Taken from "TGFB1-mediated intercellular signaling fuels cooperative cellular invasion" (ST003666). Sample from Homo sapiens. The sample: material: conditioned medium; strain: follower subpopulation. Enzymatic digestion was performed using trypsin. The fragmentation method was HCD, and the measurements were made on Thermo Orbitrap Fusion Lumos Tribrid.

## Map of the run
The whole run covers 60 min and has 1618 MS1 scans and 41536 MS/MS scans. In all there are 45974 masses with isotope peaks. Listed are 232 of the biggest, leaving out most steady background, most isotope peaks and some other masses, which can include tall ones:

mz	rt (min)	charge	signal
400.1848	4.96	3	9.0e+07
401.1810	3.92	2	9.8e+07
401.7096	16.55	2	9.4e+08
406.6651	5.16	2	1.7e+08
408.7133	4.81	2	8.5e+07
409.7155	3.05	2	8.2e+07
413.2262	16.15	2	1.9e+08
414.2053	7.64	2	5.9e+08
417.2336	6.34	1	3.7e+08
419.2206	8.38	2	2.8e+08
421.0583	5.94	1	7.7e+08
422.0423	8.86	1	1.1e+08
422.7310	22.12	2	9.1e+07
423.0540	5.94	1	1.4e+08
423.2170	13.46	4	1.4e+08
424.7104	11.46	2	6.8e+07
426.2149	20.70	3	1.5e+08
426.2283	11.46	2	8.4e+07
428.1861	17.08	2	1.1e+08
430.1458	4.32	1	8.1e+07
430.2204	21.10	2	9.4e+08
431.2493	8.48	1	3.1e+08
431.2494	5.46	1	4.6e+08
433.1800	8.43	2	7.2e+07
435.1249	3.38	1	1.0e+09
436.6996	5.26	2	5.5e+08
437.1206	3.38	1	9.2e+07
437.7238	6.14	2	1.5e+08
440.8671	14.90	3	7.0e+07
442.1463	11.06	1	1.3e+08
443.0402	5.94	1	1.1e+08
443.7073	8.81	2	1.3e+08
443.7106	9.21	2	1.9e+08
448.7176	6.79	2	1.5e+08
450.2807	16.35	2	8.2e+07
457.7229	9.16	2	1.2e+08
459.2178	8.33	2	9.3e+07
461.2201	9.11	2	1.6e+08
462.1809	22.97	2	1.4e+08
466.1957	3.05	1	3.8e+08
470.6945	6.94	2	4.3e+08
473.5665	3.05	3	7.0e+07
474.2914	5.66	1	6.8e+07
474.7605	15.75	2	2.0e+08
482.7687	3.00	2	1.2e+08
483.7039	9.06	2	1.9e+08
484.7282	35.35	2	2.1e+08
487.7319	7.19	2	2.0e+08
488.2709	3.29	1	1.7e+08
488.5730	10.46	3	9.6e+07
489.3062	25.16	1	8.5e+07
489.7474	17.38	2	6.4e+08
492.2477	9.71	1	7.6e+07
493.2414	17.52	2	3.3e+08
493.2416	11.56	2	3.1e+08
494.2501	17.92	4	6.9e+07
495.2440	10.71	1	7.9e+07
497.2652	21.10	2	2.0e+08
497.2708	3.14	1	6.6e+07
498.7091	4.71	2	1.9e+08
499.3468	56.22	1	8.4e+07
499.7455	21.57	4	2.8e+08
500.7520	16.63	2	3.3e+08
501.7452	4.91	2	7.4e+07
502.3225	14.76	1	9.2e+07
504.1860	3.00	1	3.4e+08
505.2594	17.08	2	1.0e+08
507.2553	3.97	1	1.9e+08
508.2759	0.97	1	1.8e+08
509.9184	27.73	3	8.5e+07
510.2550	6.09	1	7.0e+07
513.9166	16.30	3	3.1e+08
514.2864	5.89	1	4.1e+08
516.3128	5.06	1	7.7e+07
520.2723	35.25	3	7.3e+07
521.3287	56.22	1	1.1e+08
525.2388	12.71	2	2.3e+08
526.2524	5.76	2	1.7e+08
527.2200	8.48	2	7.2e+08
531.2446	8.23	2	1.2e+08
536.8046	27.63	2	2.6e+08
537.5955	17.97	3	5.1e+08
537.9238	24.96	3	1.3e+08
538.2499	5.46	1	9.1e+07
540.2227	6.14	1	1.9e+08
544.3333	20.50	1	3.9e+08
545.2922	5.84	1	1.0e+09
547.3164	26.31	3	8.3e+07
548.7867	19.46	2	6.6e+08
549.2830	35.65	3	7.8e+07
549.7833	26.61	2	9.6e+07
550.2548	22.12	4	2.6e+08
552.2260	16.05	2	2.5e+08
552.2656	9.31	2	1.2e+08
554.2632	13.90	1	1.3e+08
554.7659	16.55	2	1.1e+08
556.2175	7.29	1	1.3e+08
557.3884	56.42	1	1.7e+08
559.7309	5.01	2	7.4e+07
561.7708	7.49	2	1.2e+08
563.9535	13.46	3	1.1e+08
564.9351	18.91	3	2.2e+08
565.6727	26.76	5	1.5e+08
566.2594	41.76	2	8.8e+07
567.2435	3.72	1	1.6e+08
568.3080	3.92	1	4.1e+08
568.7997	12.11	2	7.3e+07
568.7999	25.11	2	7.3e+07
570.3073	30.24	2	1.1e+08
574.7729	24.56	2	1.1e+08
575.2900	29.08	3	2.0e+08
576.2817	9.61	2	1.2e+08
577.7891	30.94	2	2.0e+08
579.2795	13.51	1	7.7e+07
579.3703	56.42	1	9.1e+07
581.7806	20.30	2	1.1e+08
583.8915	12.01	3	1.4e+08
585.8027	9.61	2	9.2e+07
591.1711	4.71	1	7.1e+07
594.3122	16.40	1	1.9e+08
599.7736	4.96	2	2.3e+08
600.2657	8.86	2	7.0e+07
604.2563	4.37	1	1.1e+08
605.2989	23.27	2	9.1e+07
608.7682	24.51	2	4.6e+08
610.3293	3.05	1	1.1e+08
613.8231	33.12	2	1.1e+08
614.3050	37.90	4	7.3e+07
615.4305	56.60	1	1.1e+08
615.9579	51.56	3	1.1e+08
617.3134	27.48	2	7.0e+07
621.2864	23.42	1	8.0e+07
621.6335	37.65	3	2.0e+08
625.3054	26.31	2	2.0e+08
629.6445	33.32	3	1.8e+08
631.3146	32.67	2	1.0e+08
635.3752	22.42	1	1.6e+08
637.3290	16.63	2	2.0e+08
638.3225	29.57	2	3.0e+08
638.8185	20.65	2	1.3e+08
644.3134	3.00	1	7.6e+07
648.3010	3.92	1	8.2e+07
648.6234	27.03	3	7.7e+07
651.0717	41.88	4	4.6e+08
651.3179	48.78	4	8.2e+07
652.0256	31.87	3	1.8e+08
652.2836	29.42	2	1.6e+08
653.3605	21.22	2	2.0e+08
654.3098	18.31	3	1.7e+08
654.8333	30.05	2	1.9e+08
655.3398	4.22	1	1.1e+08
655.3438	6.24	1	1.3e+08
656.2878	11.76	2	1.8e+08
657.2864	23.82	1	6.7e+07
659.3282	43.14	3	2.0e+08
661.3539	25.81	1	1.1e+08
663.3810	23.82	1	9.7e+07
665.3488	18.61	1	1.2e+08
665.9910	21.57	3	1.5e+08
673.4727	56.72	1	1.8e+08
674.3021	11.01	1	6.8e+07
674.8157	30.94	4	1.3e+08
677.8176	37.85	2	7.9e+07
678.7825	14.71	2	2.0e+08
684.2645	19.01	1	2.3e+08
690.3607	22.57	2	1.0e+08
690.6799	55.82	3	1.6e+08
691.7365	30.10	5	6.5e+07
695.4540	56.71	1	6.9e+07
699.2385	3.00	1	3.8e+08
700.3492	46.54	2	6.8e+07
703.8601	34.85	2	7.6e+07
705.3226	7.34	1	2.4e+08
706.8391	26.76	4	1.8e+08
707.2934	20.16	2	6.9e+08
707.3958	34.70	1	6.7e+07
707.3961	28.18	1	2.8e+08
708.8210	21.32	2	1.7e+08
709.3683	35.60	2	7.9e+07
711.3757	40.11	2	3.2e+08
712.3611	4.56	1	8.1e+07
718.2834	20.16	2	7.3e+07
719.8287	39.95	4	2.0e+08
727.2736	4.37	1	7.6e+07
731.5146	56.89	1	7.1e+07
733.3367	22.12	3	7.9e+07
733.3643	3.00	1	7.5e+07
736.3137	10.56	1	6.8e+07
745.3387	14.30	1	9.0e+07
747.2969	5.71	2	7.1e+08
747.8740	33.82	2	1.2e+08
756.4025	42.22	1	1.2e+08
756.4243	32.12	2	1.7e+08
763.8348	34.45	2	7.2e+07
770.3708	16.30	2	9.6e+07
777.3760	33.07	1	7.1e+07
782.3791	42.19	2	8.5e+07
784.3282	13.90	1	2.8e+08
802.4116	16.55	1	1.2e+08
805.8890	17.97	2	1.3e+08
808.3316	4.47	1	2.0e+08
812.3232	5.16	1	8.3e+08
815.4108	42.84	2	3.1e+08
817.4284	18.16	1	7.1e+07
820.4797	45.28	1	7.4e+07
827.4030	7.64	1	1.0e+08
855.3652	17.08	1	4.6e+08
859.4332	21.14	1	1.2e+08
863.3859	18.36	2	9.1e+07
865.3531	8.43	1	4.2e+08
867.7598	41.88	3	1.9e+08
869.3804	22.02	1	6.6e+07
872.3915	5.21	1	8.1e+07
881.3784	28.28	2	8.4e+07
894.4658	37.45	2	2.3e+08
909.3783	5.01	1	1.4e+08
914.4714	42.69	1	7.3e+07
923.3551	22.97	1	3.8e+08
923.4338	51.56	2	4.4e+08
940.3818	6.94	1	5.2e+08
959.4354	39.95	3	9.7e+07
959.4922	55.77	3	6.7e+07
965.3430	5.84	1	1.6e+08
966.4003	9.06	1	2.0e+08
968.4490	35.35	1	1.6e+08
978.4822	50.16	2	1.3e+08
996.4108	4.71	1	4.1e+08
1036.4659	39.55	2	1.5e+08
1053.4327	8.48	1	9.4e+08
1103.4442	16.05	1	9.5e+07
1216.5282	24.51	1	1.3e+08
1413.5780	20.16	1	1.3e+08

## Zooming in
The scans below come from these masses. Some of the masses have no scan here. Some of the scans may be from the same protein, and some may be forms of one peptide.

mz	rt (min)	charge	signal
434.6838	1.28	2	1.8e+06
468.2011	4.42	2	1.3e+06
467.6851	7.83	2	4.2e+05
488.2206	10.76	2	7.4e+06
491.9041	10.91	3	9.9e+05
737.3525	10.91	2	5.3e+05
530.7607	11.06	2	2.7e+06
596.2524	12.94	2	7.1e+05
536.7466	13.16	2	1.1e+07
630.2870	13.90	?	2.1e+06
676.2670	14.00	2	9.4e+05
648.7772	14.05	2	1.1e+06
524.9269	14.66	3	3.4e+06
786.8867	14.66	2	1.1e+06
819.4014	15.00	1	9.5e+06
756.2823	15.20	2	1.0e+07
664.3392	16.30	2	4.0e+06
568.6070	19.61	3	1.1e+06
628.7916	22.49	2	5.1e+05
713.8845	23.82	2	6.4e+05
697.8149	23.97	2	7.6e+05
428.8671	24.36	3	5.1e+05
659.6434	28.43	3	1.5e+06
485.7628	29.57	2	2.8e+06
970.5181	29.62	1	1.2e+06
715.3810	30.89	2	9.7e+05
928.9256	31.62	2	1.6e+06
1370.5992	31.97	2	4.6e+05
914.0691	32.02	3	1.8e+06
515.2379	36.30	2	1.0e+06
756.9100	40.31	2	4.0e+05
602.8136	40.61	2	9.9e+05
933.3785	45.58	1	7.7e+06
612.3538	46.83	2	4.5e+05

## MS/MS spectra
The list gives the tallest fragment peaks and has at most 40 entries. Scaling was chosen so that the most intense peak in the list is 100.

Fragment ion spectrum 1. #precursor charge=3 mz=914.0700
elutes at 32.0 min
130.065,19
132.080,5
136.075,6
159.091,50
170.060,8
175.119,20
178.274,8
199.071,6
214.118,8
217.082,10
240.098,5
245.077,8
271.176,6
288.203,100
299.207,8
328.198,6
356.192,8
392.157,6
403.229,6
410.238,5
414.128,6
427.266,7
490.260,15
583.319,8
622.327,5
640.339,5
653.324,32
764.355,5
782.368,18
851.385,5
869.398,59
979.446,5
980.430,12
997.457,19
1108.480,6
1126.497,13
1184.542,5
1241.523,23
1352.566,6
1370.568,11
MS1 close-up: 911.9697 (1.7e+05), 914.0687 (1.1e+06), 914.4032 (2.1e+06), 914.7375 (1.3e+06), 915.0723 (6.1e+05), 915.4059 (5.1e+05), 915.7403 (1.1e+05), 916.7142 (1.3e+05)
Suggested sequence: VGGLGAQGPSGSSEWEDEQSEYSDIR
ID confidence: very strong, 99%
Protein: Stanniocalcin-2 (STC2, O76061)
Fragment annotation: 136.075 immonium Y, 159.091 immonium W, 175.119 y1, 199.071 internal SE-H2O, 214.118 b3, 217.082 internal SE, 245.077 internal ED, 271.176 y2-NH3, 288.203 y2, 403.229 y3, 490.260 y4, 583.319 b7, 622.327 b8-H2O, 640.339 b8, 653.324 y5, 764.355 y6-H2O, 782.368 y6, 851.385 y7-H2O, 869.398 y7, 979.446 y8-H2O, 980.430 y8-NH3, 997.457 y8, 1108.480 y9-H2O, 1126.497 y9, 1184.542 b14, 1241.523 y10, 1352.566 y11-H2O, 1370.568 y11

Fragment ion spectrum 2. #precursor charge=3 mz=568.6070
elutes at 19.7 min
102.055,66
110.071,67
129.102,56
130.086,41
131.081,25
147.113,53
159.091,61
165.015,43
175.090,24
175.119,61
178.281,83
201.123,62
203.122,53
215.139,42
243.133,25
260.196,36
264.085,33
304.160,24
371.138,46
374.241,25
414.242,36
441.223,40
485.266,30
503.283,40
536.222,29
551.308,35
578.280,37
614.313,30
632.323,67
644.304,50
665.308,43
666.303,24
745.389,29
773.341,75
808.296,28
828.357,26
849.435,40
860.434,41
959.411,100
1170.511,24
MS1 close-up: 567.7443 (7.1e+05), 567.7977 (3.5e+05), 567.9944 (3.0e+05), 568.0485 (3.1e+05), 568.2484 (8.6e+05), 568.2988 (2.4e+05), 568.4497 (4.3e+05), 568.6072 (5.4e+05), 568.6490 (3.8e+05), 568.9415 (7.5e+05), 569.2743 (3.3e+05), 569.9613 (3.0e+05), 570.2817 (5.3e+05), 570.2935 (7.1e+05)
Suggested sequence: MVRPC[+57.0215]EADLEENIK
ID confidence: very strong, 99%
Protein: CCN family member 2 (CCN2, P29279)
Fragment annotation: 102.055 immonium E, 129.102 y1-H2O, 130.086 y1-NH3, 147.113 y1, 203.122 a2, 260.196 y2, 374.241 y3, 485.266 y4-H2O, 503.283 y4, 614.313 y5-H2O, 632.323 y5, 644.304 b5, 773.341 b6, 860.434 y7, 959.411 b8

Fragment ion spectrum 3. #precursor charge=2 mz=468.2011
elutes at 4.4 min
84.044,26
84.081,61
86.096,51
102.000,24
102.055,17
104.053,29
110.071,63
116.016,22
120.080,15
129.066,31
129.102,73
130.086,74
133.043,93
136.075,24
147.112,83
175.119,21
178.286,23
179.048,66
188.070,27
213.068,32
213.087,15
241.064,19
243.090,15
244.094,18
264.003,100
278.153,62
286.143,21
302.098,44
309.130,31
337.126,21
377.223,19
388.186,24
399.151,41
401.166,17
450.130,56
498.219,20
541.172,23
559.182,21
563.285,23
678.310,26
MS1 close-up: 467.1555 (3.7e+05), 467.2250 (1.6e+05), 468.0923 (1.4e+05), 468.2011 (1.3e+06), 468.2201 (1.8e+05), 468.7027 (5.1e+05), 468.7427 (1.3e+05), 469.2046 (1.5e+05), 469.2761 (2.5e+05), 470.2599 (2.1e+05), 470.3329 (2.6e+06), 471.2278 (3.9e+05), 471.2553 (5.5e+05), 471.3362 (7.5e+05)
Suggested sequence: C[+57.0215]PDGEVMK
ID confidence: very strong, 99%
Protein: CCN family member 2 (CCN2, P29279)
Fragment annotation: 84.044 immonium E-H2O, 84.081 immonium K-NH3, 102.055 immonium E, 104.053 immonium M, 129.102 y1-H2O, 130.086 y1-NH3, 133.043 a1, 147.112 y1, 278.153 y2, 302.098 internal DGE, 377.223 y3, 388.186 y7²⁺, 399.151 internal PDGE, 401.166 internal DGEV, 498.219 internal PDGEV, 541.172 b5-H2O, 559.182 b5, 563.285 y5, 678.310 y6

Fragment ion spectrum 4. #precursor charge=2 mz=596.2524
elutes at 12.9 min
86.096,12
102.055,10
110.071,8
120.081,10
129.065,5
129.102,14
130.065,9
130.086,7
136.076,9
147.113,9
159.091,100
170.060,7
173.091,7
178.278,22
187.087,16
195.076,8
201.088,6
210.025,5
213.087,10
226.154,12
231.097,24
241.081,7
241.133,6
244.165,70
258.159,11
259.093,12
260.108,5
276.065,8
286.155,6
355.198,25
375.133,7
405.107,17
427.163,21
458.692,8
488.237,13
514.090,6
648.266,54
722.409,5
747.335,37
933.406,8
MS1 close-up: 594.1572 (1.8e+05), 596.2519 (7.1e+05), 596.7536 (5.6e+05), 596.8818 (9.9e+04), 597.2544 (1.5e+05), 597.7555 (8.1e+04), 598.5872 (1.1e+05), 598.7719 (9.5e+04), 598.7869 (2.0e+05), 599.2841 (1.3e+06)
Suggested sequence: EEWVC[+57.0215]DEPK
ID confidence: very strong, 99%
Protein: CCN family member 2 (CCN2, P29279)
Fragment annotation: 102.055 a1, 129.102 y1-H2O, 130.086 y1-NH3, 147.113 y1, 159.091 immonium W, 226.154 y2-H2O, 231.097 a2, 241.081 b2-H2O, 244.165 y2, 258.159 internal WV-CO, 259.093 b2, 260.108 internal VC[+57.0215], 276.065 internal C[+57.0215]D, 286.155 internal WV, 355.198 y3-H2O, 375.133 internal VC[+57.0215]D, 405.107 internal C[+57.0215]DE, 427.163 b3-H2O, 458.692 y7-NH3²⁺, 488.237 y4, 648.266 y5, 747.335 y6, 933.406 y7

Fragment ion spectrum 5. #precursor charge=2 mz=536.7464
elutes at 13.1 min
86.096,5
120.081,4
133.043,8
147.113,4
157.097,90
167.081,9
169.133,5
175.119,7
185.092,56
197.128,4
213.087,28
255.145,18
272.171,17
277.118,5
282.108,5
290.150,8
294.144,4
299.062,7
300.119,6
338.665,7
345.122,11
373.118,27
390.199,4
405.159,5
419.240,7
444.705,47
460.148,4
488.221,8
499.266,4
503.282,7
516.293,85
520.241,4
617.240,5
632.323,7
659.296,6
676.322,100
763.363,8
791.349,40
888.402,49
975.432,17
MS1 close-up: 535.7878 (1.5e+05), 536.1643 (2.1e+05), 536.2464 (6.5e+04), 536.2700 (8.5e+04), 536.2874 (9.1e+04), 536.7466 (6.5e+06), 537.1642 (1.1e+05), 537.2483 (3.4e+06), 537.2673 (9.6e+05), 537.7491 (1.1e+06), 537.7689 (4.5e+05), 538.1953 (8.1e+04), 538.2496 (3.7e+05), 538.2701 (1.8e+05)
Suggested sequence: PSPDC[+57.0215]PFPR
ID confidence: very strong, 99%
Protein: CCN family member 2 (CCN2, P29279)
Fragment annotation: 120.081 immonium F, 133.043 immonium C(cam), 157.097 a2, 167.081 b2-H2O, 175.119 y1, 185.092 b2, 213.087 internal PD, 255.145 y2-NH3, 272.171 y2, 282.108 internal SPD-H2O, 300.119 internal SPD, 338.665 y5²⁺, 373.118 internal PDC[+57.0215], 405.159 internal C[+57.0215]PF, 419.240 y3, 444.705 y7²⁺, 460.148 internal SPDC[+57.0215], 488.221 y8²⁺, 499.266 y4-NH3, 516.293 y4, 617.240 internal PDC[+57.0215]PF, 659.296 y5-NH3, 676.322 y5, 791.349 y6, 888.402 y7, 975.432 y8

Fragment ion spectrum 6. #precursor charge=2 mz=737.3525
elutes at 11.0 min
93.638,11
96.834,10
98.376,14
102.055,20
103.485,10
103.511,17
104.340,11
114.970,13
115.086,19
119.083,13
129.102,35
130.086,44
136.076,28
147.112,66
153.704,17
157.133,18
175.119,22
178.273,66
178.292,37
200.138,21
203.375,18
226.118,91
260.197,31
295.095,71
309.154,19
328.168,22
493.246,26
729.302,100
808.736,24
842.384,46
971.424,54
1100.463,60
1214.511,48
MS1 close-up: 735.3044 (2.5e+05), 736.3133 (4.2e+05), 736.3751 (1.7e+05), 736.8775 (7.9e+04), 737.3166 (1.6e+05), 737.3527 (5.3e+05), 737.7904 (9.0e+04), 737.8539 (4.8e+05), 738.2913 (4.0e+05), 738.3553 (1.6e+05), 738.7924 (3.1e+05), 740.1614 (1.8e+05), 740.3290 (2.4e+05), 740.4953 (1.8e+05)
Compared with scan 2, this peptide measures about 230.11 Da lighter. Recurring here: scan 2's y1 and y2. Moved by the same mass: scan 2's b8 to 729.302 (b6 here).
Suggested sequence: RPC[+57.0215]EADLEENIK
ID confidence: very strong, 99%
Protein: CCN family member 2 (CCN2, P29279)
Fragment annotation: 102.055 immonium E, 129.102 y1-H2O, 130.086 y1-NH3, 147.112 y1, 260.197 y2, 729.302 b6, 842.384 b7, 971.424 b8, 1100.463 b9, 1214.511 b10

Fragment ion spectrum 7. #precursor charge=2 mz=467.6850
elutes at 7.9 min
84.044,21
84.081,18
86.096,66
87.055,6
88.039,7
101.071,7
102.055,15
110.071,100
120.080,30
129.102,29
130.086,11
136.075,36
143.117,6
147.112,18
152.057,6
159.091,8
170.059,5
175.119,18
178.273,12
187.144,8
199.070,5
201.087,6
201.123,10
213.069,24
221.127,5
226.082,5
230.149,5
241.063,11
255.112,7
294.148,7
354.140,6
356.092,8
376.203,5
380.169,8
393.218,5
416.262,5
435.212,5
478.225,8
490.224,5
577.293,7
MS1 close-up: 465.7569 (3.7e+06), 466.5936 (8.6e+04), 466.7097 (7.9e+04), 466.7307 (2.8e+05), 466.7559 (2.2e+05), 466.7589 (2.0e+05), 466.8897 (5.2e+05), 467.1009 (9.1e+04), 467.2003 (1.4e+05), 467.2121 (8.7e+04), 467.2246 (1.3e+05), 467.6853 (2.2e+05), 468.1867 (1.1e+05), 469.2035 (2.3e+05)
Suggested sequence: C[+39.9949]PDGEVM[+15.9949]K
ID confidence: weak, 40%
Protein: CCN family member 2 (CCN2, P29279), if the peptide is right
Fragment annotation: 84.044 immonium E-H2O, 84.081 immonium K-NH3, 88.039 immonium D, 102.055 immonium E, 129.102 y1-H2O, 130.086 y1-NH3, 147.112 y1, 213.069 a2, 230.149 y2-CH4SO, 241.063 b2, 294.148 y2, 356.092 b3, 393.218 y3

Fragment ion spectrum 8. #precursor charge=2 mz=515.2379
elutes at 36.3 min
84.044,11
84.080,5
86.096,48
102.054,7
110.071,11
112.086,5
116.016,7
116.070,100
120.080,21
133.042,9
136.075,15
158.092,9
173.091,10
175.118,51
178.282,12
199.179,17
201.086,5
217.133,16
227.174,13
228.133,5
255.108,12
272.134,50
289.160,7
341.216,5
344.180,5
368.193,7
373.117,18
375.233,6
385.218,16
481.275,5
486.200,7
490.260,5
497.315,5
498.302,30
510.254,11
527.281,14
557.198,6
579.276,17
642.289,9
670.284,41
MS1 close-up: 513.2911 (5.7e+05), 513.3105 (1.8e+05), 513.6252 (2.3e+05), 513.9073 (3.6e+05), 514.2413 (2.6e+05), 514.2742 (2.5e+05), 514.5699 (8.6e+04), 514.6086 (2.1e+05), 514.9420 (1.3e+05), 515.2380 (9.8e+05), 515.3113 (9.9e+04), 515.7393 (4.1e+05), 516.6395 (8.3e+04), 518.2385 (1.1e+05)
Suggested sequence: LPSPDC[+57.0215]PFP
ID confidence: weak, 50%
Protein: CCN family member 2 (CCN2, P29279), if the peptide is right
Fragment annotation: 86.096 immonium L/I, 116.070 y1, 120.080 immonium F, 133.042 immonium C(cam), 373.117 internal PDC[+57.0215], 510.254 b5, 557.198 internal PSPDC[+57.0215], 642.289 a6, 670.284 b6

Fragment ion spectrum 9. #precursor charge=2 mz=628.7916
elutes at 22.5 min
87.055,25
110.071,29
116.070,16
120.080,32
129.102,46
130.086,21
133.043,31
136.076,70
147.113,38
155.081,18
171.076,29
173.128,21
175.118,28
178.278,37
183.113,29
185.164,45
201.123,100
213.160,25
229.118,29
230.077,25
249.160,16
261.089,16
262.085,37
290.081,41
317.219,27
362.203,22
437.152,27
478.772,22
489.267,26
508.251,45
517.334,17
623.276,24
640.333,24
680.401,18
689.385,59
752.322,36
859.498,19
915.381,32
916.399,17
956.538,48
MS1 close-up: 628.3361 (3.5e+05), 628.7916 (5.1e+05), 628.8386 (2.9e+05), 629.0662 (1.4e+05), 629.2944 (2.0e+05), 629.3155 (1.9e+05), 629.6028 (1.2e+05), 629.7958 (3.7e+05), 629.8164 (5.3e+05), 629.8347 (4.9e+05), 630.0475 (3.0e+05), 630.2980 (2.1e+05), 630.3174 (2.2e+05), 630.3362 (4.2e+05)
Suggested sequence: EVLYEDEGFR
ID confidence: very strong, 99%
Protein: 26S proteasome non-ATPase regulatory subunit 1 (PSMD1, Q99460)
Fragment annotation: 120.080 immonium F, 136.076 immonium Y, 175.118 y1, 201.123 a2, 229.118 b2, 508.251 y4, 623.276 y5, 752.322 y6, 915.381 y7

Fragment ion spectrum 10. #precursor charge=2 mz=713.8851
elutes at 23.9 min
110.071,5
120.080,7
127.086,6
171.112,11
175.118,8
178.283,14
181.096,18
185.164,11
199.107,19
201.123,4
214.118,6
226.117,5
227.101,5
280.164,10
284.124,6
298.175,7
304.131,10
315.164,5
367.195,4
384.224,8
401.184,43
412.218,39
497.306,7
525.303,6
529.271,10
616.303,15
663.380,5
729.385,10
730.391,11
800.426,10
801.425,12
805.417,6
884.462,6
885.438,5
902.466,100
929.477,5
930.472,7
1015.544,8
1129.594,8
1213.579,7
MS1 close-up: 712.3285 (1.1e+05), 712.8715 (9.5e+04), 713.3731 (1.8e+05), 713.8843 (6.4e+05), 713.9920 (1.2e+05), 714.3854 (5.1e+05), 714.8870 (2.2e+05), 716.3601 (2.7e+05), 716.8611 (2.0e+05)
Suggested sequence: PTVNIPSSATIGNR
ID confidence: strong, 90%
Protein: Junctional adhesion molecule A (F11R, Q9Y624)
Fragment annotation: 171.112 a2, 175.118 y1, 181.096 b2-H2O, 199.107 b2, 201.123 internal TV, 214.118 internal VN, 280.164 b3-H2O, 298.175 b3, 315.164 internal TVN, 384.224 a4, 412.218 b4, 497.306 a5, 525.303 b5, 805.417 y8, 884.462 y9-H2O, 885.438 y9-NH3, 902.466 y9, 1015.544 y10, 1129.594 y11

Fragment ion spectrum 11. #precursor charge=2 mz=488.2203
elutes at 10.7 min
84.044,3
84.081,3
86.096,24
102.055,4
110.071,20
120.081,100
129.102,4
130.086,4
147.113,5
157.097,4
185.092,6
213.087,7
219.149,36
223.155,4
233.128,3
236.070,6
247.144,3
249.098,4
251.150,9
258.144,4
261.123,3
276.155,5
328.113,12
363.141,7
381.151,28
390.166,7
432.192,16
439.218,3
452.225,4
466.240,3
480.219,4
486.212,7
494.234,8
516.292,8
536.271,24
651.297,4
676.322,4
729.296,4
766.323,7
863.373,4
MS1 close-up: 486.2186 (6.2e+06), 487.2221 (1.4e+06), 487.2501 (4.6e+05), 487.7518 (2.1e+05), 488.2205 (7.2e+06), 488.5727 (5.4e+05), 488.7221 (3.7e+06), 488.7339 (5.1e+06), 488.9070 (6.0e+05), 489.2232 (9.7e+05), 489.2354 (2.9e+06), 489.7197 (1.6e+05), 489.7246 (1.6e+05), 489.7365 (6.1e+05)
Suggested sequence: SPDC[+57.0215]PFPR
ID confidence: weak, 50%
Protein: CCN family member 2 (CCN2, P29279), if the peptide is right
Fragment annotation: 120.081 immonium F, 157.097 a2, 185.092 b2, 516.292 y4, 676.322 y5

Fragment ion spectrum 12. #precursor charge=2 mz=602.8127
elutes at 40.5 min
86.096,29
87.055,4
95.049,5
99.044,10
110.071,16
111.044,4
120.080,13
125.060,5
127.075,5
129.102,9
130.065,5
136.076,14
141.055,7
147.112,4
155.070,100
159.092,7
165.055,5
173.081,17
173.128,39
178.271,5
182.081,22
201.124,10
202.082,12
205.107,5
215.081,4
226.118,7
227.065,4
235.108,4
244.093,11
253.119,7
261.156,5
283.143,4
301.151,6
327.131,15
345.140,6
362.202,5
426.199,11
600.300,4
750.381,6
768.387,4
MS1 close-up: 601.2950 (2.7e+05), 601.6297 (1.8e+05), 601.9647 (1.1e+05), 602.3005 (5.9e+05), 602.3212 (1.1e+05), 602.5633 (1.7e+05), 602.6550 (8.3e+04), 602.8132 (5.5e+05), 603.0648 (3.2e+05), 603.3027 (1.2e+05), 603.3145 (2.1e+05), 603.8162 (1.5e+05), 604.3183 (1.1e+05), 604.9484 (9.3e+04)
Suggested sequence: DQTVVGPALAAY
ID confidence: very strong, 99%
Protein: CCN family member 2 (CCN2, P29279)
Fragment annotation: 86.096 immonium L/I, 136.076 immonium Y, 182.081 y1, 226.118 internal GPA, 227.065 b2-NH3, 235.108 y2-H2O, 244.093 b2, 253.119 y2, 327.131 b3-H2O, 345.140 b3, 426.199 b4-H2O, 600.300 b6, 750.381 b8-H2O, 768.387 b8

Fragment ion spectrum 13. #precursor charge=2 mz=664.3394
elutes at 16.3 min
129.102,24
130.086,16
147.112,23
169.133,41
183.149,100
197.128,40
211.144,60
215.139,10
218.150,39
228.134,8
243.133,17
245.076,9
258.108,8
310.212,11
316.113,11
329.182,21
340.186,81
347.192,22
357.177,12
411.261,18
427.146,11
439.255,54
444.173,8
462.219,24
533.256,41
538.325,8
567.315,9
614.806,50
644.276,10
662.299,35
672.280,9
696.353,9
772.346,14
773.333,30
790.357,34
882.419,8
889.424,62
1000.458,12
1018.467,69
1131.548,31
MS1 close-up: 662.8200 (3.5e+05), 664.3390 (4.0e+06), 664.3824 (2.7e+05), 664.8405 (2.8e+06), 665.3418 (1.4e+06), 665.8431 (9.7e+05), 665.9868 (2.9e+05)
Suggested sequence: VPLEVQEADEAK
ID confidence: very strong, 99%
Protein: Valine--tRNA ligase (VARS1, P26640)
Fragment annotation: 129.102 y1-H2O, 130.086 y1-NH3, 147.112 y1, 169.133 a2, 183.149 internal PL-CO, 197.128 b2, 211.144 internal PL, 215.139 internal LE-CO, 218.150 y2, 228.134 internal VQ, 243.133 internal LE, 245.076 internal DE, 258.108 internal QE, 310.212 b3, 316.113 internal EAD, 329.182 y3-H2O, 340.186 internal PLE, 347.192 y3, 357.177 internal EVQ, 411.261 a4, 439.255 b4, 444.173 internal QEAD, 462.219 y4, 533.256 y5, 538.325 b5, 567.315 internal PLEVQ, 614.806 y11²⁺, 662.299 y6, 696.353 internal PLEVQE, 772.346 y7-H2O, 773.333 y7-NH3, 790.357 y7, 889.424 y8, 1000.458 y9-H2O, 1018.467 y9, 1131.548 y10

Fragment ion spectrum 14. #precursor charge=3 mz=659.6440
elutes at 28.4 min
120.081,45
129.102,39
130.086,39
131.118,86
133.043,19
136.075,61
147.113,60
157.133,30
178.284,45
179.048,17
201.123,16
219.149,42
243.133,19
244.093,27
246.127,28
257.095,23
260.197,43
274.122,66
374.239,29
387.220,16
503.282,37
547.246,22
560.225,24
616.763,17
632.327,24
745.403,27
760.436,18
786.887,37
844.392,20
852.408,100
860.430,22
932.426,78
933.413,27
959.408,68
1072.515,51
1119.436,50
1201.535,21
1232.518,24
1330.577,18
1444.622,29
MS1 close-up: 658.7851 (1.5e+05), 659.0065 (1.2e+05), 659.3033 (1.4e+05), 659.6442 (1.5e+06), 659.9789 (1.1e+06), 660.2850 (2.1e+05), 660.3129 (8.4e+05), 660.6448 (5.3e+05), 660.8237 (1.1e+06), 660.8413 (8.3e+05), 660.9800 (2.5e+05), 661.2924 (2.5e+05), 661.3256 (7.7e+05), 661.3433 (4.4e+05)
Against scan 2, this peptide measures about 273.11 Da heavier. Shared peaks include scan 2's y1, y2, y3, y4, y5 and y7. Moved by the same mass: that scan's b8 to 1232.518 (b10 here).
Suggested sequence: LC[+57.0215]MVRPC[+57.0215]EADLEENIK
ID confidence: very strong, 99%
Protein: CCN family member 2 (CCN2, P29279)
Fragment annotation: 129.102 y1-H2O, 130.086 y1-NH3, 133.043 immonium C(cam), 147.113 y1, 243.133 internal LE, 244.093 internal EN, 246.127 a2, 260.197 y2, 274.122 b2, 374.239 y3, 503.282 y4, 547.246 internal C[+57.0215]MVR, 616.763 b10²⁺, 632.327 y5, 745.403 y6, 786.887 y13²⁺, 852.408 y14²⁺, 860.430 y7, 932.426 y15²⁺, 1232.518 b10

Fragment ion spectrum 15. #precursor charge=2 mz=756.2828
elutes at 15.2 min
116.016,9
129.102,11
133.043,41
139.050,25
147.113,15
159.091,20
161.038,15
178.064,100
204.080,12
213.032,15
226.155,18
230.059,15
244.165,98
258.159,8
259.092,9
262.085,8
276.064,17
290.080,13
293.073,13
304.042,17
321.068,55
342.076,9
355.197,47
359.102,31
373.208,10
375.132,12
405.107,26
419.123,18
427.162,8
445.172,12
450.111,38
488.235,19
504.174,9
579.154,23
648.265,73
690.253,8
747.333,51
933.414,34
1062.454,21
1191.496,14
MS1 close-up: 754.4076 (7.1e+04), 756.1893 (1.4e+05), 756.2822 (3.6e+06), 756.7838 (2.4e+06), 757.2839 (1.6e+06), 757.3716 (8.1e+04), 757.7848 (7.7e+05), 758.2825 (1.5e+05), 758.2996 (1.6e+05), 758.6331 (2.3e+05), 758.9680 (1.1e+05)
Against scan 4, this peptide measures about 320.06 Da heavier. The peaks in common include that scan's y1, y2, y4, y5, y6 and y7. Moved by the same mass: scan 4's b2 to 579.154 (b4 here).
Suggested sequence: C[+57.0215]C[+57.0215]EEWVC[+57.0215]DEPK
ID confidence: very strong, 99%
Protein: CCN family member 2 (CCN2, P29279)
Fragment annotation: 129.102 y1-H2O, 133.043 a1, 147.113 y1, 159.091 immonium W, 226.155 y2-H2O, 244.165 y2, 259.092 internal EE, 262.085 internal C[+57.0215]E-CO, 276.064 internal C[+57.0215]D, 290.080 internal C[+57.0215]E, 293.073 a2, 321.068 b2, 355.197 y3-H2O, 373.208 y3, 375.132 internal VC[+57.0215]D, 405.107 internal C[+57.0215]DE, 419.123 internal C[+57.0215]EE, 427.162 internal EEW-H2O, 445.172 internal EEW, 450.111 b3, 488.235 y4, 504.174 internal VC[+57.0215]DE, 579.154 b4, 648.265 y5, 747.333 y6, 933.414 y7, 1062.454 y8, 1191.496 y9

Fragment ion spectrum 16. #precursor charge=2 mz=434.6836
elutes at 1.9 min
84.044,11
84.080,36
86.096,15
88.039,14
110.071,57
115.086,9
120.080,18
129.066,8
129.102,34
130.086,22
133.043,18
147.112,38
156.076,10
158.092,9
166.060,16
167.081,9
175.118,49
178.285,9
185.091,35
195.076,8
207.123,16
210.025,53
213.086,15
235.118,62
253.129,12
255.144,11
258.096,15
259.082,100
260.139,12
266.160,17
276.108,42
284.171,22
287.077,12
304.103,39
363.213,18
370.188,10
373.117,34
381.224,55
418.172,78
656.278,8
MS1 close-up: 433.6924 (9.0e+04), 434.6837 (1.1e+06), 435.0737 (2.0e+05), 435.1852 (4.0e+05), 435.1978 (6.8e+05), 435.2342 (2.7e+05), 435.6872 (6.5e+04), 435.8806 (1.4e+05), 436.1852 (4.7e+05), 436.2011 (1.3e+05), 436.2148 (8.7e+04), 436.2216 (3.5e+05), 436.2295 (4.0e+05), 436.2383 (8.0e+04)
Suggested sequence: DPC[+57.0215]DPHK
ID confidence: very strong, 98%
Protein: CCN family member 2 (CCN2, P29279)
Fragment annotation: 84.080 immonium K-NH3, 88.039 a1, 110.071 immonium H, 129.102 y1-H2O, 130.086 y1-NH3, 133.043 immonium C(cam), 147.112 y1, 185.091 a2, 195.076 b2-H2O, 213.086 b2, 266.160 y2-H2O, 284.171 y2, 363.213 y3-H2O, 373.117 b3, 381.224 y3, 656.278 y5

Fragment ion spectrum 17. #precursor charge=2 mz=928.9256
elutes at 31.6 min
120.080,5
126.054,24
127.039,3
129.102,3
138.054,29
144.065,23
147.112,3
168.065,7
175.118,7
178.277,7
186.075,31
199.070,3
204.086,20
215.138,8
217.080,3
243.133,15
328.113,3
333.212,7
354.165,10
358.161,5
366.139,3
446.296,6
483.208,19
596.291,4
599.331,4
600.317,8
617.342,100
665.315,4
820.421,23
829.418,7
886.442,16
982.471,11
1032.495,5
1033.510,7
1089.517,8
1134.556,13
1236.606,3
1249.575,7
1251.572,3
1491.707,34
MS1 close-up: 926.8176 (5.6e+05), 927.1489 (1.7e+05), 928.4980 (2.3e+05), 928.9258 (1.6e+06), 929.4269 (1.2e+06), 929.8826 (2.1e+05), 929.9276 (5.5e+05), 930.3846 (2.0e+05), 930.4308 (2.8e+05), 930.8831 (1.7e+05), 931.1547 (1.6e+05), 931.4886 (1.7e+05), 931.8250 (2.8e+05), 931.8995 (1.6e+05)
Suggested sequence: LEDTFGPDPTMIR and O-linked sugar of composition HexNAc1Hex1 (+365.132 Da), position not fixed by the fragments
ID confidence: strong, 90%
Protein: CCN family member 2 (CCN2, P29279)
Fragment annotation: 120.080 immonium F, 138.054 HexNAc fragment, 144.065 HexNAc fragment, 168.065 HexNAc-2H2O, 175.118 y1, 186.075 HexNAc-H2O, 199.070 internal DT-H2O, 204.086 HexNAc, 215.138 a2, 217.080 internal DT, 243.133 b2, 358.161 b3, 366.139 HexHexNAc, 599.331 y5-H2O, 600.317 y5-NH3, 617.342 y5, 829.418 y7, 886.442 y8, 1033.510 y9, 1134.556 y10, 1249.575 y11, 1491.707 Y0

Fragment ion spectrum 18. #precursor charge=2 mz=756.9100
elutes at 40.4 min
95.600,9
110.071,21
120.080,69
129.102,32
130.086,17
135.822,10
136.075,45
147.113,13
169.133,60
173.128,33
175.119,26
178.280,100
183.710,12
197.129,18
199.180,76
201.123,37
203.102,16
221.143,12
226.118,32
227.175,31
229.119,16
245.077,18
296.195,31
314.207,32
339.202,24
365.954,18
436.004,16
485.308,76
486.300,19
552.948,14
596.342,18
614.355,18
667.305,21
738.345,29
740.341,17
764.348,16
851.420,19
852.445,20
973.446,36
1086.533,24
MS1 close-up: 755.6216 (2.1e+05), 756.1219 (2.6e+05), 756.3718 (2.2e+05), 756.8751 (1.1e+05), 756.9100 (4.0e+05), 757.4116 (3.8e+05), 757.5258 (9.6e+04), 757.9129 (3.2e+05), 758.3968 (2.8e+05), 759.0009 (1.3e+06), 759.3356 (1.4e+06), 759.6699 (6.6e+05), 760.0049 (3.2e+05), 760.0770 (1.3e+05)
Suggested sequence: IISLLDEDEPQLK
ID confidence: very strong, 99%
Protein: 26S proteasome non-ATPase regulatory subunit 1 (PSMD1, Q99460)
Fragment annotation: 129.102 y1-H2O, 130.086 y1-NH3, 147.113 y1, 199.180 a2, 227.175 b2, 296.195 b3-H2O, 314.207 b3, 339.202 internal PQL, 485.308 y4, 596.342 y5-H2O, 614.355 y5, 973.446 y8, 1086.533 y9

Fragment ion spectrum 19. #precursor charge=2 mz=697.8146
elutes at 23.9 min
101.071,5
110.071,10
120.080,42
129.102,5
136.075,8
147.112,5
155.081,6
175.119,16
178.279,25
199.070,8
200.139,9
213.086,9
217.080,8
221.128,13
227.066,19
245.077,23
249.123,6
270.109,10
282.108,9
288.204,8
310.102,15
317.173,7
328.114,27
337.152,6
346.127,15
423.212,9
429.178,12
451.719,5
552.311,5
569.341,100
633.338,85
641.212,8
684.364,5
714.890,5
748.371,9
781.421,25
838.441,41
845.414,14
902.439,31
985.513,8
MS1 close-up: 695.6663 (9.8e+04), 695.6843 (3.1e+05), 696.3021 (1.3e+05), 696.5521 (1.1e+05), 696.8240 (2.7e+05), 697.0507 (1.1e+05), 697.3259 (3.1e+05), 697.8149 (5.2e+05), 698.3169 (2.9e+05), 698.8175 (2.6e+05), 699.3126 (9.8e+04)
Suggested sequence: EDTFGPDPTM[+15.9949]IR
ID confidence: strong, 95%
Also possible: EDTFGPDP[+15.9949]TMIR (very weak, 5%)
Protein: CCN family member 2 (CCN2, P29279)
Fragment annotation, taking the likeliest candidate: 120.080 immonium F, 155.081 internal GP, 175.119 y1, 213.086 internal PD, 217.080 a2, 221.128 internal TF-CO, 227.066 b2-H2O, 245.077 b2, 249.123 internal TF, 270.109 internal GPD, 288.204 y2, 328.114 b3-H2O, 346.127 b3, 423.212 y7²⁺, 451.719 y8²⁺, 569.341 y5-CH4SO, 633.338 y5, 684.364 y6-CH4SO, 748.371 y6, 781.421 y7-CH4SO, 838.441 y8-CH4SO, 845.414 y7, 902.439 y8, 985.513 y9-CH4SO

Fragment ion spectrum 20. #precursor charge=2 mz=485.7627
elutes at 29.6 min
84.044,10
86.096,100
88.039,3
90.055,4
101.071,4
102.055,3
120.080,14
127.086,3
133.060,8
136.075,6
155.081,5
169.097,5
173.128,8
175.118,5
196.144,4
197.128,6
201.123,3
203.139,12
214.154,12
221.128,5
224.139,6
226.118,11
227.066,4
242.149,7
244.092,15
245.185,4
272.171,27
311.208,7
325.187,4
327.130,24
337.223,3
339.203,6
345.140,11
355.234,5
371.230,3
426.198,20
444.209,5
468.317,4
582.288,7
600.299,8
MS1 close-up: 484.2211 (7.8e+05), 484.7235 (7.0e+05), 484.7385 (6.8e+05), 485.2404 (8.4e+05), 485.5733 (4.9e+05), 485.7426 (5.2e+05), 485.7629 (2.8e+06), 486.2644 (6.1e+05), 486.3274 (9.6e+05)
Against scan 12, this peptide measures about 234.10 Da lighter. Recurring here: that scan's b2, b3 and b6.
Suggested sequence: DQTVVGPALA
ID confidence: very strong, 99%
Protein: CCN family member 2 (CCN2, P29279)
Fragment annotation: 84.044 immonium Q-NH3, 86.096 immonium L/I, 88.039 a1, 90.055 y1, 101.071 immonium Q, 127.086 internal GP-CO, 155.081 internal GP, 169.097 internal PA, 173.128 internal TV-CO, 201.123 internal TV, 203.139 y2, 226.118 internal GPA, 227.066 b2-NH3, 244.092 b2, 325.187 internal VGPA, 327.130 b3-H2O, 339.203 internal GPAL, 345.140 b3, 371.230 y4, 426.198 b4-H2O, 444.209 b4, 582.288 b6-H2O, 600.299 b6

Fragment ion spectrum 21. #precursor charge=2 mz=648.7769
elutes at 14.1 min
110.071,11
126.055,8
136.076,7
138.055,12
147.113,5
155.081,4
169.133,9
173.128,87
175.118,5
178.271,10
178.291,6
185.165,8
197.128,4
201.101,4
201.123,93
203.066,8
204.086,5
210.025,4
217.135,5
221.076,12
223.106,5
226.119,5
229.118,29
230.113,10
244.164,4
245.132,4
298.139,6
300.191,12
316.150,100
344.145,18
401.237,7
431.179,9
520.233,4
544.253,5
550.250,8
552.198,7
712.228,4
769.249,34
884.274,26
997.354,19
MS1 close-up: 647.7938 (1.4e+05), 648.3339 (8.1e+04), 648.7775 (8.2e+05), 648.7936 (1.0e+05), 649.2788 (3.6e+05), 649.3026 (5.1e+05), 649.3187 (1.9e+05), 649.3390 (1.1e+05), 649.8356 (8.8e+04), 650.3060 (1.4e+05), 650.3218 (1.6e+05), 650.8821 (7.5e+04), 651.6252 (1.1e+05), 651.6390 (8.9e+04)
Suggested sequence: SLVLDGC[+57.0215]GC[+57.0215]C[+57.0215]R
ID confidence: very strong, 99%
Protein: CCN family member 2 (CCN2, P29279)
Fragment annotation: 173.128 a2, 175.118 y1, 201.123 b2, 229.118 internal LD, 300.191 b3, 552.198 y4, 712.228 y5, 769.249 y6, 884.274 y7, 997.354 y8

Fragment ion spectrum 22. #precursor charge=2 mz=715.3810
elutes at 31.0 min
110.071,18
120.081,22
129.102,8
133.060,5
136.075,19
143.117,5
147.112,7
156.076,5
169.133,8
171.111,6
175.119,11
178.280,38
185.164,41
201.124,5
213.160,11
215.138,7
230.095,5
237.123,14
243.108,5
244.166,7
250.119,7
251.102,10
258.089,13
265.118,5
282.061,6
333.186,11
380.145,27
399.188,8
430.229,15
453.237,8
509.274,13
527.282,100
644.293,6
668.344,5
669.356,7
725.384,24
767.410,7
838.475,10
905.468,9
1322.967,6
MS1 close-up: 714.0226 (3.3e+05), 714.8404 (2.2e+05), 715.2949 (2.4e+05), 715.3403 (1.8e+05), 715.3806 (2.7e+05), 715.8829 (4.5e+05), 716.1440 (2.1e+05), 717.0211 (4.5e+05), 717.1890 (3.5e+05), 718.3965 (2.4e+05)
Suggested sequence: VITYDLPTPPGEK
ID confidence: very strong, 99%
Protein: Valine--tRNA ligase (VARS1, P26640)
Fragment annotation: 129.102 y1-H2O, 136.075 immonium Y, 147.112 y1, 185.164 a2, 213.160 b2, 215.138 internal IT, 237.123 internal TY-CO, 265.118 internal TY, 380.145 internal TYD, 430.229 y4, 509.274 y5-H2O, 527.282 y5, 725.384 y7, 838.475 y8

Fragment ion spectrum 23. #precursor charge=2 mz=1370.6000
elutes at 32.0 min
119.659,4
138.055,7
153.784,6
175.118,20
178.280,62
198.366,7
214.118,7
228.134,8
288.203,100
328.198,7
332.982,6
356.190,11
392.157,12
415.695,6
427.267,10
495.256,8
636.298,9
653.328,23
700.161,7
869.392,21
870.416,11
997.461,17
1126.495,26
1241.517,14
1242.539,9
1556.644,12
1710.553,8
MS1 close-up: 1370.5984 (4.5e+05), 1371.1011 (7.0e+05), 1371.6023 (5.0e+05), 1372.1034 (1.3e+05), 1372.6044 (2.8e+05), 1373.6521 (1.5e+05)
Same neutral mass as scan 1, in a different charge state and at about the same time. Recurring here: scan 1's b3, y1, y2, y5, y7, y8, y9 and y10.
Suggested sequence: VGGLGAQGPSGSSEWEDEQSEYSDIR
ID confidence: strong, 90%
Protein: Stanniocalcin-2 (STC2, O76061)
Fragment annotation: 175.118 y1, 214.118 b3, 228.134 internal GGL, 288.203 y2, 636.298 y5-NH3, 653.328 y5, 869.392 y7, 997.461 y8, 1126.495 y9, 1241.517 y10, 1556.644 y12

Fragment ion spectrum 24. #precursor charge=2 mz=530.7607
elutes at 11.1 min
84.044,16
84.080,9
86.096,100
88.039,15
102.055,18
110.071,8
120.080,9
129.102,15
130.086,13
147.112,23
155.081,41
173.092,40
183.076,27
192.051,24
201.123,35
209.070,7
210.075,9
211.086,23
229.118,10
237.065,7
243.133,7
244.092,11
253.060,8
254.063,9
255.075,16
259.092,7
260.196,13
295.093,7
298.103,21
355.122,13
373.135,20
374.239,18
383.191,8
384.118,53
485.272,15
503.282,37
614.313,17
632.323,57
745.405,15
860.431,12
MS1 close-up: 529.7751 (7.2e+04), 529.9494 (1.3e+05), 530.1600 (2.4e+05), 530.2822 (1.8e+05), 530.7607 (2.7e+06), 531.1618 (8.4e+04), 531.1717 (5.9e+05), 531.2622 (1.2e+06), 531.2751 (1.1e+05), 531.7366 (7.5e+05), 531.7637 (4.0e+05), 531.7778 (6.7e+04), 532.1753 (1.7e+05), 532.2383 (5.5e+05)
Compared with scan 2, the neutral mass is about 643.29 Da lighter. Recurring here: that scan's y1, y2, y3, y4, y5 and y7.
Suggested sequence: EADLEENIK
ID confidence: very strong, 99%
Protein: CCN family member 2 (CCN2, P29279)
Fragment annotation: 84.044 immonium E-H2O, 84.080 immonium K-NH3, 86.096 immonium L/I, 88.039 immonium D, 102.055 a1, 129.102 y1-H2O, 130.086 y1-NH3, 147.112 y1, 173.092 a2, 183.076 b2-H2O, 201.123 internal DL-CO, 229.118 internal DL, 243.133 internal LE, 244.092 internal EN, 259.092 internal EE, 260.196 y2, 298.103 b3-H2O, 355.122 internal EEN-H2O, 373.135 internal EEN, 374.239 y3, 485.272 y4-H2O, 503.282 y4, 614.313 y5-H2O, 632.323 y5, 745.405 y6, 860.431 y7

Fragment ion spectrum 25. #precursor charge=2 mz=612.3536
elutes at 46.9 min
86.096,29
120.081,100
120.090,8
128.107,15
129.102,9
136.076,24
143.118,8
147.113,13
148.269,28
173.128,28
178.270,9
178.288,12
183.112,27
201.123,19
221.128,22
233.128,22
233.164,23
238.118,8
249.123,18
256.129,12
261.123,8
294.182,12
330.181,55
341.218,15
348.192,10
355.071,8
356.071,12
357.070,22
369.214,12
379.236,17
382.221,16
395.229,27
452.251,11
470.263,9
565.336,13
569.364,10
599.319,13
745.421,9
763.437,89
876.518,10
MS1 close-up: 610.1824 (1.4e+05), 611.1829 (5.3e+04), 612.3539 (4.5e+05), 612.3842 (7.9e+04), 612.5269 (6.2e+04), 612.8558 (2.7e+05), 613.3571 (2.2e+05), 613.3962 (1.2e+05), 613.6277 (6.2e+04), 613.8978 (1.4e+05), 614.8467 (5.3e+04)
Suggested sequence: VTFLPTGITFK
ID confidence: very strong, 99%
Protein: Junctional adhesion molecule A (F11R, Q9Y624)
Fragment annotation: 86.096 immonium L/I, 120.081 immonium F, 129.102 y1-H2O, 147.113 y1, 173.128 a2, 183.112 b2-H2O, 201.123 b2, 221.128 internal TF-CO, 238.118 internal PTG-H2O, 249.123 internal TF, 256.129 internal PTG, 294.182 y2, 330.181 b3-H2O, 348.192 b3, 369.214 internal LPTG, 382.221 y7²⁺, 395.229 y3, 470.263 internal PTGIT, 565.336 y5, 745.421 y7-H2O, 763.437 y7, 876.518 y8

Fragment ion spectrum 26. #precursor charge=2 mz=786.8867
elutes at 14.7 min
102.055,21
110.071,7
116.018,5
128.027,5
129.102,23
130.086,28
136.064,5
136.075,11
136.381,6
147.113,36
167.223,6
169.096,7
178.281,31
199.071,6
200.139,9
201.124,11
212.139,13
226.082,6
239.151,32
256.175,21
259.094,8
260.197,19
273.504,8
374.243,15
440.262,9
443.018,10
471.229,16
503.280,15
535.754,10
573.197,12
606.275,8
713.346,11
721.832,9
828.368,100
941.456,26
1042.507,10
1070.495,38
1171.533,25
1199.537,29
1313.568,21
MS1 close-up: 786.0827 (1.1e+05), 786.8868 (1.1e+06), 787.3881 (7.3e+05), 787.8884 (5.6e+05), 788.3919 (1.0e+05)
Relative to scan 6, this peptide measures about 99.07 Da heavier. Shared peaks include scan 6's y1 and y2. Moved by the same mass: that scan's b6 to 828.368 (b7 here), b7 to 941.456 (b8 here), b8 to 1070.495 (b9 here), b9 to 1199.537 (b10 here), b10 to 1313.568 (b11 here).
Suggested sequence: VRPC[+57.0215]EADLEENIK
ID confidence: very strong, 99%
Protein: CCN family member 2 (CCN2, P29279)
Fragment annotation: 102.055 immonium E, 129.102 y1-H2O, 130.086 y1-NH3, 147.113 y1, 239.151 b2-NH3, 256.175 b2, 259.094 internal EE, 260.197 y2, 374.243 y3, 471.229 b8²⁺, 503.280 y4, 535.754 b9²⁺, 573.197 internal PC[+57.0215]EAD, 713.346 b6, 828.368 b7, 941.456 b8, 1042.507 y9-H2O, 1070.495 b9, 1199.537 b10, 1313.568 b11

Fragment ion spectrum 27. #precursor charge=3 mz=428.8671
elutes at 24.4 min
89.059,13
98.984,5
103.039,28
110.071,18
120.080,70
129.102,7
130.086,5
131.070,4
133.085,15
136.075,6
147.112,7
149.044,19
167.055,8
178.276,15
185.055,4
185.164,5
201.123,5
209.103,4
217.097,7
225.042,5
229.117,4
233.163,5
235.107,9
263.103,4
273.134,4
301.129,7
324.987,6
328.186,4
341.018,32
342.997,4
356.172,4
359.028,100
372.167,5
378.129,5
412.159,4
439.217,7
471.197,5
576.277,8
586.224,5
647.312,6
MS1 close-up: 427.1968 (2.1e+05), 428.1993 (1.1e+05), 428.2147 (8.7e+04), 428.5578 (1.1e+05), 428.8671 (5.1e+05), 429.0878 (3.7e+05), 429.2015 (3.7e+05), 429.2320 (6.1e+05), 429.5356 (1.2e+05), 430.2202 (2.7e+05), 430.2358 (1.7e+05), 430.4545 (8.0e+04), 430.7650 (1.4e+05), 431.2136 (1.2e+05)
Suggested sequence: IFDDFAHYEK
ID confidence: moderate, 80%
Protein: YTH domain-containing family protein 3 (YTHDF3, Q7Z739) (or a close relative), if the peptide is right
Fragment annotation: 110.071 immonium H, 120.080 immonium F, 129.102 y1-H2O, 130.086 y1-NH3, 136.075 immonium Y, 147.112 y1, 233.163 a2, 356.172 internal FAH, 372.167 internal AHY, 378.129 internal FDD, 439.217 y3, 471.197 internal DFAH, 576.277 y4, 647.312 y5

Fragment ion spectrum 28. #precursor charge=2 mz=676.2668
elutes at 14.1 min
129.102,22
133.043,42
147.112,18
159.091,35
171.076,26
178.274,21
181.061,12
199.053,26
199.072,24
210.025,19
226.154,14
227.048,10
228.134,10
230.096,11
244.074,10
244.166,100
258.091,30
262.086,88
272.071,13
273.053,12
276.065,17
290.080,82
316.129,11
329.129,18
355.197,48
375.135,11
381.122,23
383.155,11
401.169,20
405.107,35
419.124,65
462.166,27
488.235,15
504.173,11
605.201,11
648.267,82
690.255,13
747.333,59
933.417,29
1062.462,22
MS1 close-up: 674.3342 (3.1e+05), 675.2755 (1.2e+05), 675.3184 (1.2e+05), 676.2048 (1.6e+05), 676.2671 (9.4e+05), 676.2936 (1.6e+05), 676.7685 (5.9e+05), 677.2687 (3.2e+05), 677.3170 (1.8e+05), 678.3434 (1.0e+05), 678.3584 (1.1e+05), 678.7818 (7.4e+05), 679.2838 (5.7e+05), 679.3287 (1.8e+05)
Against scan 4, the neutral mass is about 160.03 Da heavier. Shared peaks include scan 4's y1, y2, y4, y5, y6 and y7. Moved by the same mass: scan 4's b2 to 419.124 (b3 here).
Suggested sequence: C[+57.0215]EEWVC[+57.0215]DEPK
ID confidence: very strong, 99%
Protein: CCN family member 2 (CCN2, P29279)
Fragment annotation: 129.102 y1-H2O, 133.043 a1, 147.112 y1, 159.091 immonium W, 226.154 y2-H2O, 244.166 y2, 262.086 a2, 272.071 b2-H2O, 276.065 internal C[+57.0215]D, 290.080 b2, 316.129 internal EW, 355.197 y3-H2O, 375.135 internal VC[+57.0215]D, 405.107 internal C[+57.0215]DE, 419.124 b3, 488.235 y4, 504.173 internal VC[+57.0215]DE, 605.201 b4, 648.267 y5, 747.333 y6, 933.417 y7, 1062.462 y8

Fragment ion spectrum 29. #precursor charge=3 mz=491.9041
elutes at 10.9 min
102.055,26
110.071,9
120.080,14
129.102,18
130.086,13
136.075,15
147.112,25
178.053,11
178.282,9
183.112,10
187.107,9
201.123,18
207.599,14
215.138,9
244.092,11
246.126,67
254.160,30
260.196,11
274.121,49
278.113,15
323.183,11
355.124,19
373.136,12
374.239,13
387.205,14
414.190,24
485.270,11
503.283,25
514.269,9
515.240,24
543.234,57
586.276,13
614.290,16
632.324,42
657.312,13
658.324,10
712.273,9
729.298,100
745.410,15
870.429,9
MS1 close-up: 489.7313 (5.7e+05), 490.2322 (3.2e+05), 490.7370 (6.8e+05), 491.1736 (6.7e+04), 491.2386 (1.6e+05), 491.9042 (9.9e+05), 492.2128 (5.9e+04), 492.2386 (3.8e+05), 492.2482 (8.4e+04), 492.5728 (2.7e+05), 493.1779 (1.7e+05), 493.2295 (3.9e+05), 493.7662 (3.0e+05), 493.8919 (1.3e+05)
Same neutral mass as scan 6, in a different charge state and at about the same time. Recurring here: scan 6's b6, y1 and y2.
Suggested sequence: RPC[+57.0215]EADLEENIK
ID confidence: very strong, 99%
Protein: CCN family member 2 (CCN2, P29279)
Fragment annotation: 102.055 immonium E, 129.102 y1-H2O, 130.086 y1-NH3, 147.112 y1, 207.599 b3²⁺, 244.092 internal EN, 254.160 b2, 260.196 y2, 355.124 internal EEN-H2O, 373.136 internal EEN, 374.239 y3, 414.190 b3, 485.270 y4-H2O, 503.283 y4, 515.240 a4, 543.234 b4, 632.324 y5, 712.273 b6-NH3, 729.298 b6, 745.410 y6

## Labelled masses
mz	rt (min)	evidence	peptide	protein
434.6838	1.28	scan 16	DPC[+57.0215]DPHK	CCN2
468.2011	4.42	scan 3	C[+57.0215]PDGEVMK	CCN2
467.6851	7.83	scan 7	C[+39.9949]PDGEVM[+15.9949]K (only a guess)	CCN2, if the peptide is right
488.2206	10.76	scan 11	SPDC[+57.0215]PFPR (only a guess)	CCN2, if the peptide is right
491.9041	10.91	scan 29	RPC[+57.0215]EADLEENIK	CCN2
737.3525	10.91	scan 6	RPC[+57.0215]EADLEENIK	CCN2
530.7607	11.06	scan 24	EADLEENIK	CCN2
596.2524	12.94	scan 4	EEWVC[+57.0215]DEPK	CCN2
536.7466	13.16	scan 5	PSPDC[+57.0215]PFPR	CCN2
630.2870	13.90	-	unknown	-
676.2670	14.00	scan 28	C[+57.0215]EEWVC[+57.0215]DEPK	CCN2
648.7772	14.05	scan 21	SLVLDGC[+57.0215]GC[+57.0215]C[+57.0215]R	CCN2
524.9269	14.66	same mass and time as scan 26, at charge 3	VRPC[+57.0215]EADLEENIK	CCN2
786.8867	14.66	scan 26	VRPC[+57.0215]EADLEENIK	CCN2
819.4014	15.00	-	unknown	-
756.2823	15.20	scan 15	C[+57.0215]C[+57.0215]EEWVC[+57.0215]DEPK	CCN2
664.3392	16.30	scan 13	VPLEVQEADEAK	VARS1
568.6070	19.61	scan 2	MVRPC[+57.0215]EADLEENIK	CCN2
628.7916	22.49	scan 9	EVLYEDEGFR	PSMD1
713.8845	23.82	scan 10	PTVNIPSSATIGNR	F11R
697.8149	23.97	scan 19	EDTFGPDPTM[+15.9949]IR (site uncertain)	CCN2
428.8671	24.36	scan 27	IFDDFAHYEK (uncertain)	YTHDF3 (or a close relative), if the peptide is right
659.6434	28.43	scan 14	LC[+57.0215]MVRPC[+57.0215]EADLEENIK	CCN2
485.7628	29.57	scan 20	DQTVVGPALA	CCN2
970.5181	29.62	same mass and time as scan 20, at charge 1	DQTVVGPALA	CCN2
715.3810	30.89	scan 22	VITYDLPTPPGEK	VARS1
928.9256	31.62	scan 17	LEDTFGPDPTMIR with O-linked sugar of composition HexNAc1Hex1 (+365.132 Da); the site is not settled	CCN2
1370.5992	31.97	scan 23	VGGLGAQGPSGSSEWEDEQSEYSDIR	STC2
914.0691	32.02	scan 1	VGGLGAQGPSGSSEWEDEQSEYSDIR	STC2
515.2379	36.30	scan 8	LPSPDC[+57.0215]PFP (uncertain)	CCN2, if the peptide is right
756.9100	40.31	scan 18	IISLLDEDEPQLK	PSMD1
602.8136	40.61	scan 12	DQTVVGPALAAY	CCN2
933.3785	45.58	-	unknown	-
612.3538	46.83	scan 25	VTFLPTGITFK	F11R

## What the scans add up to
- Scans 2, 3, 4, 5, 6, 12, 14, 15, 16, 17, 19, 20, 21, 24, 26, 28 and 29: 16 peptides of CCN family member 2 (CCN2, P29279). These scans cover residues 48-58, 72-78, 144-152, 160-182, 184-196, 236-251 and 307-314 of its 349 residues. Scans 7, 8 and 11 may belong here too.
- Scans 9 and 18: 2 peptides of 26S proteasome non-ATPase regulatory subunit 1 (PSMD1, Q99460). These scans cover residues 8-20 and 46-55 of its 953 residues.
- Scans 10 and 25: 2 peptides of Junctional adhesion molecule A (F11R, Q9Y624). These scans cover residues 87-97 and 135-148 of its 299 residues.
- Scans 13 and 22: 2 peptides of Valine--tRNA ligase (VARS1, P26640). These scans cover residues 277-289 and 1231-1242 of its 1264 residues.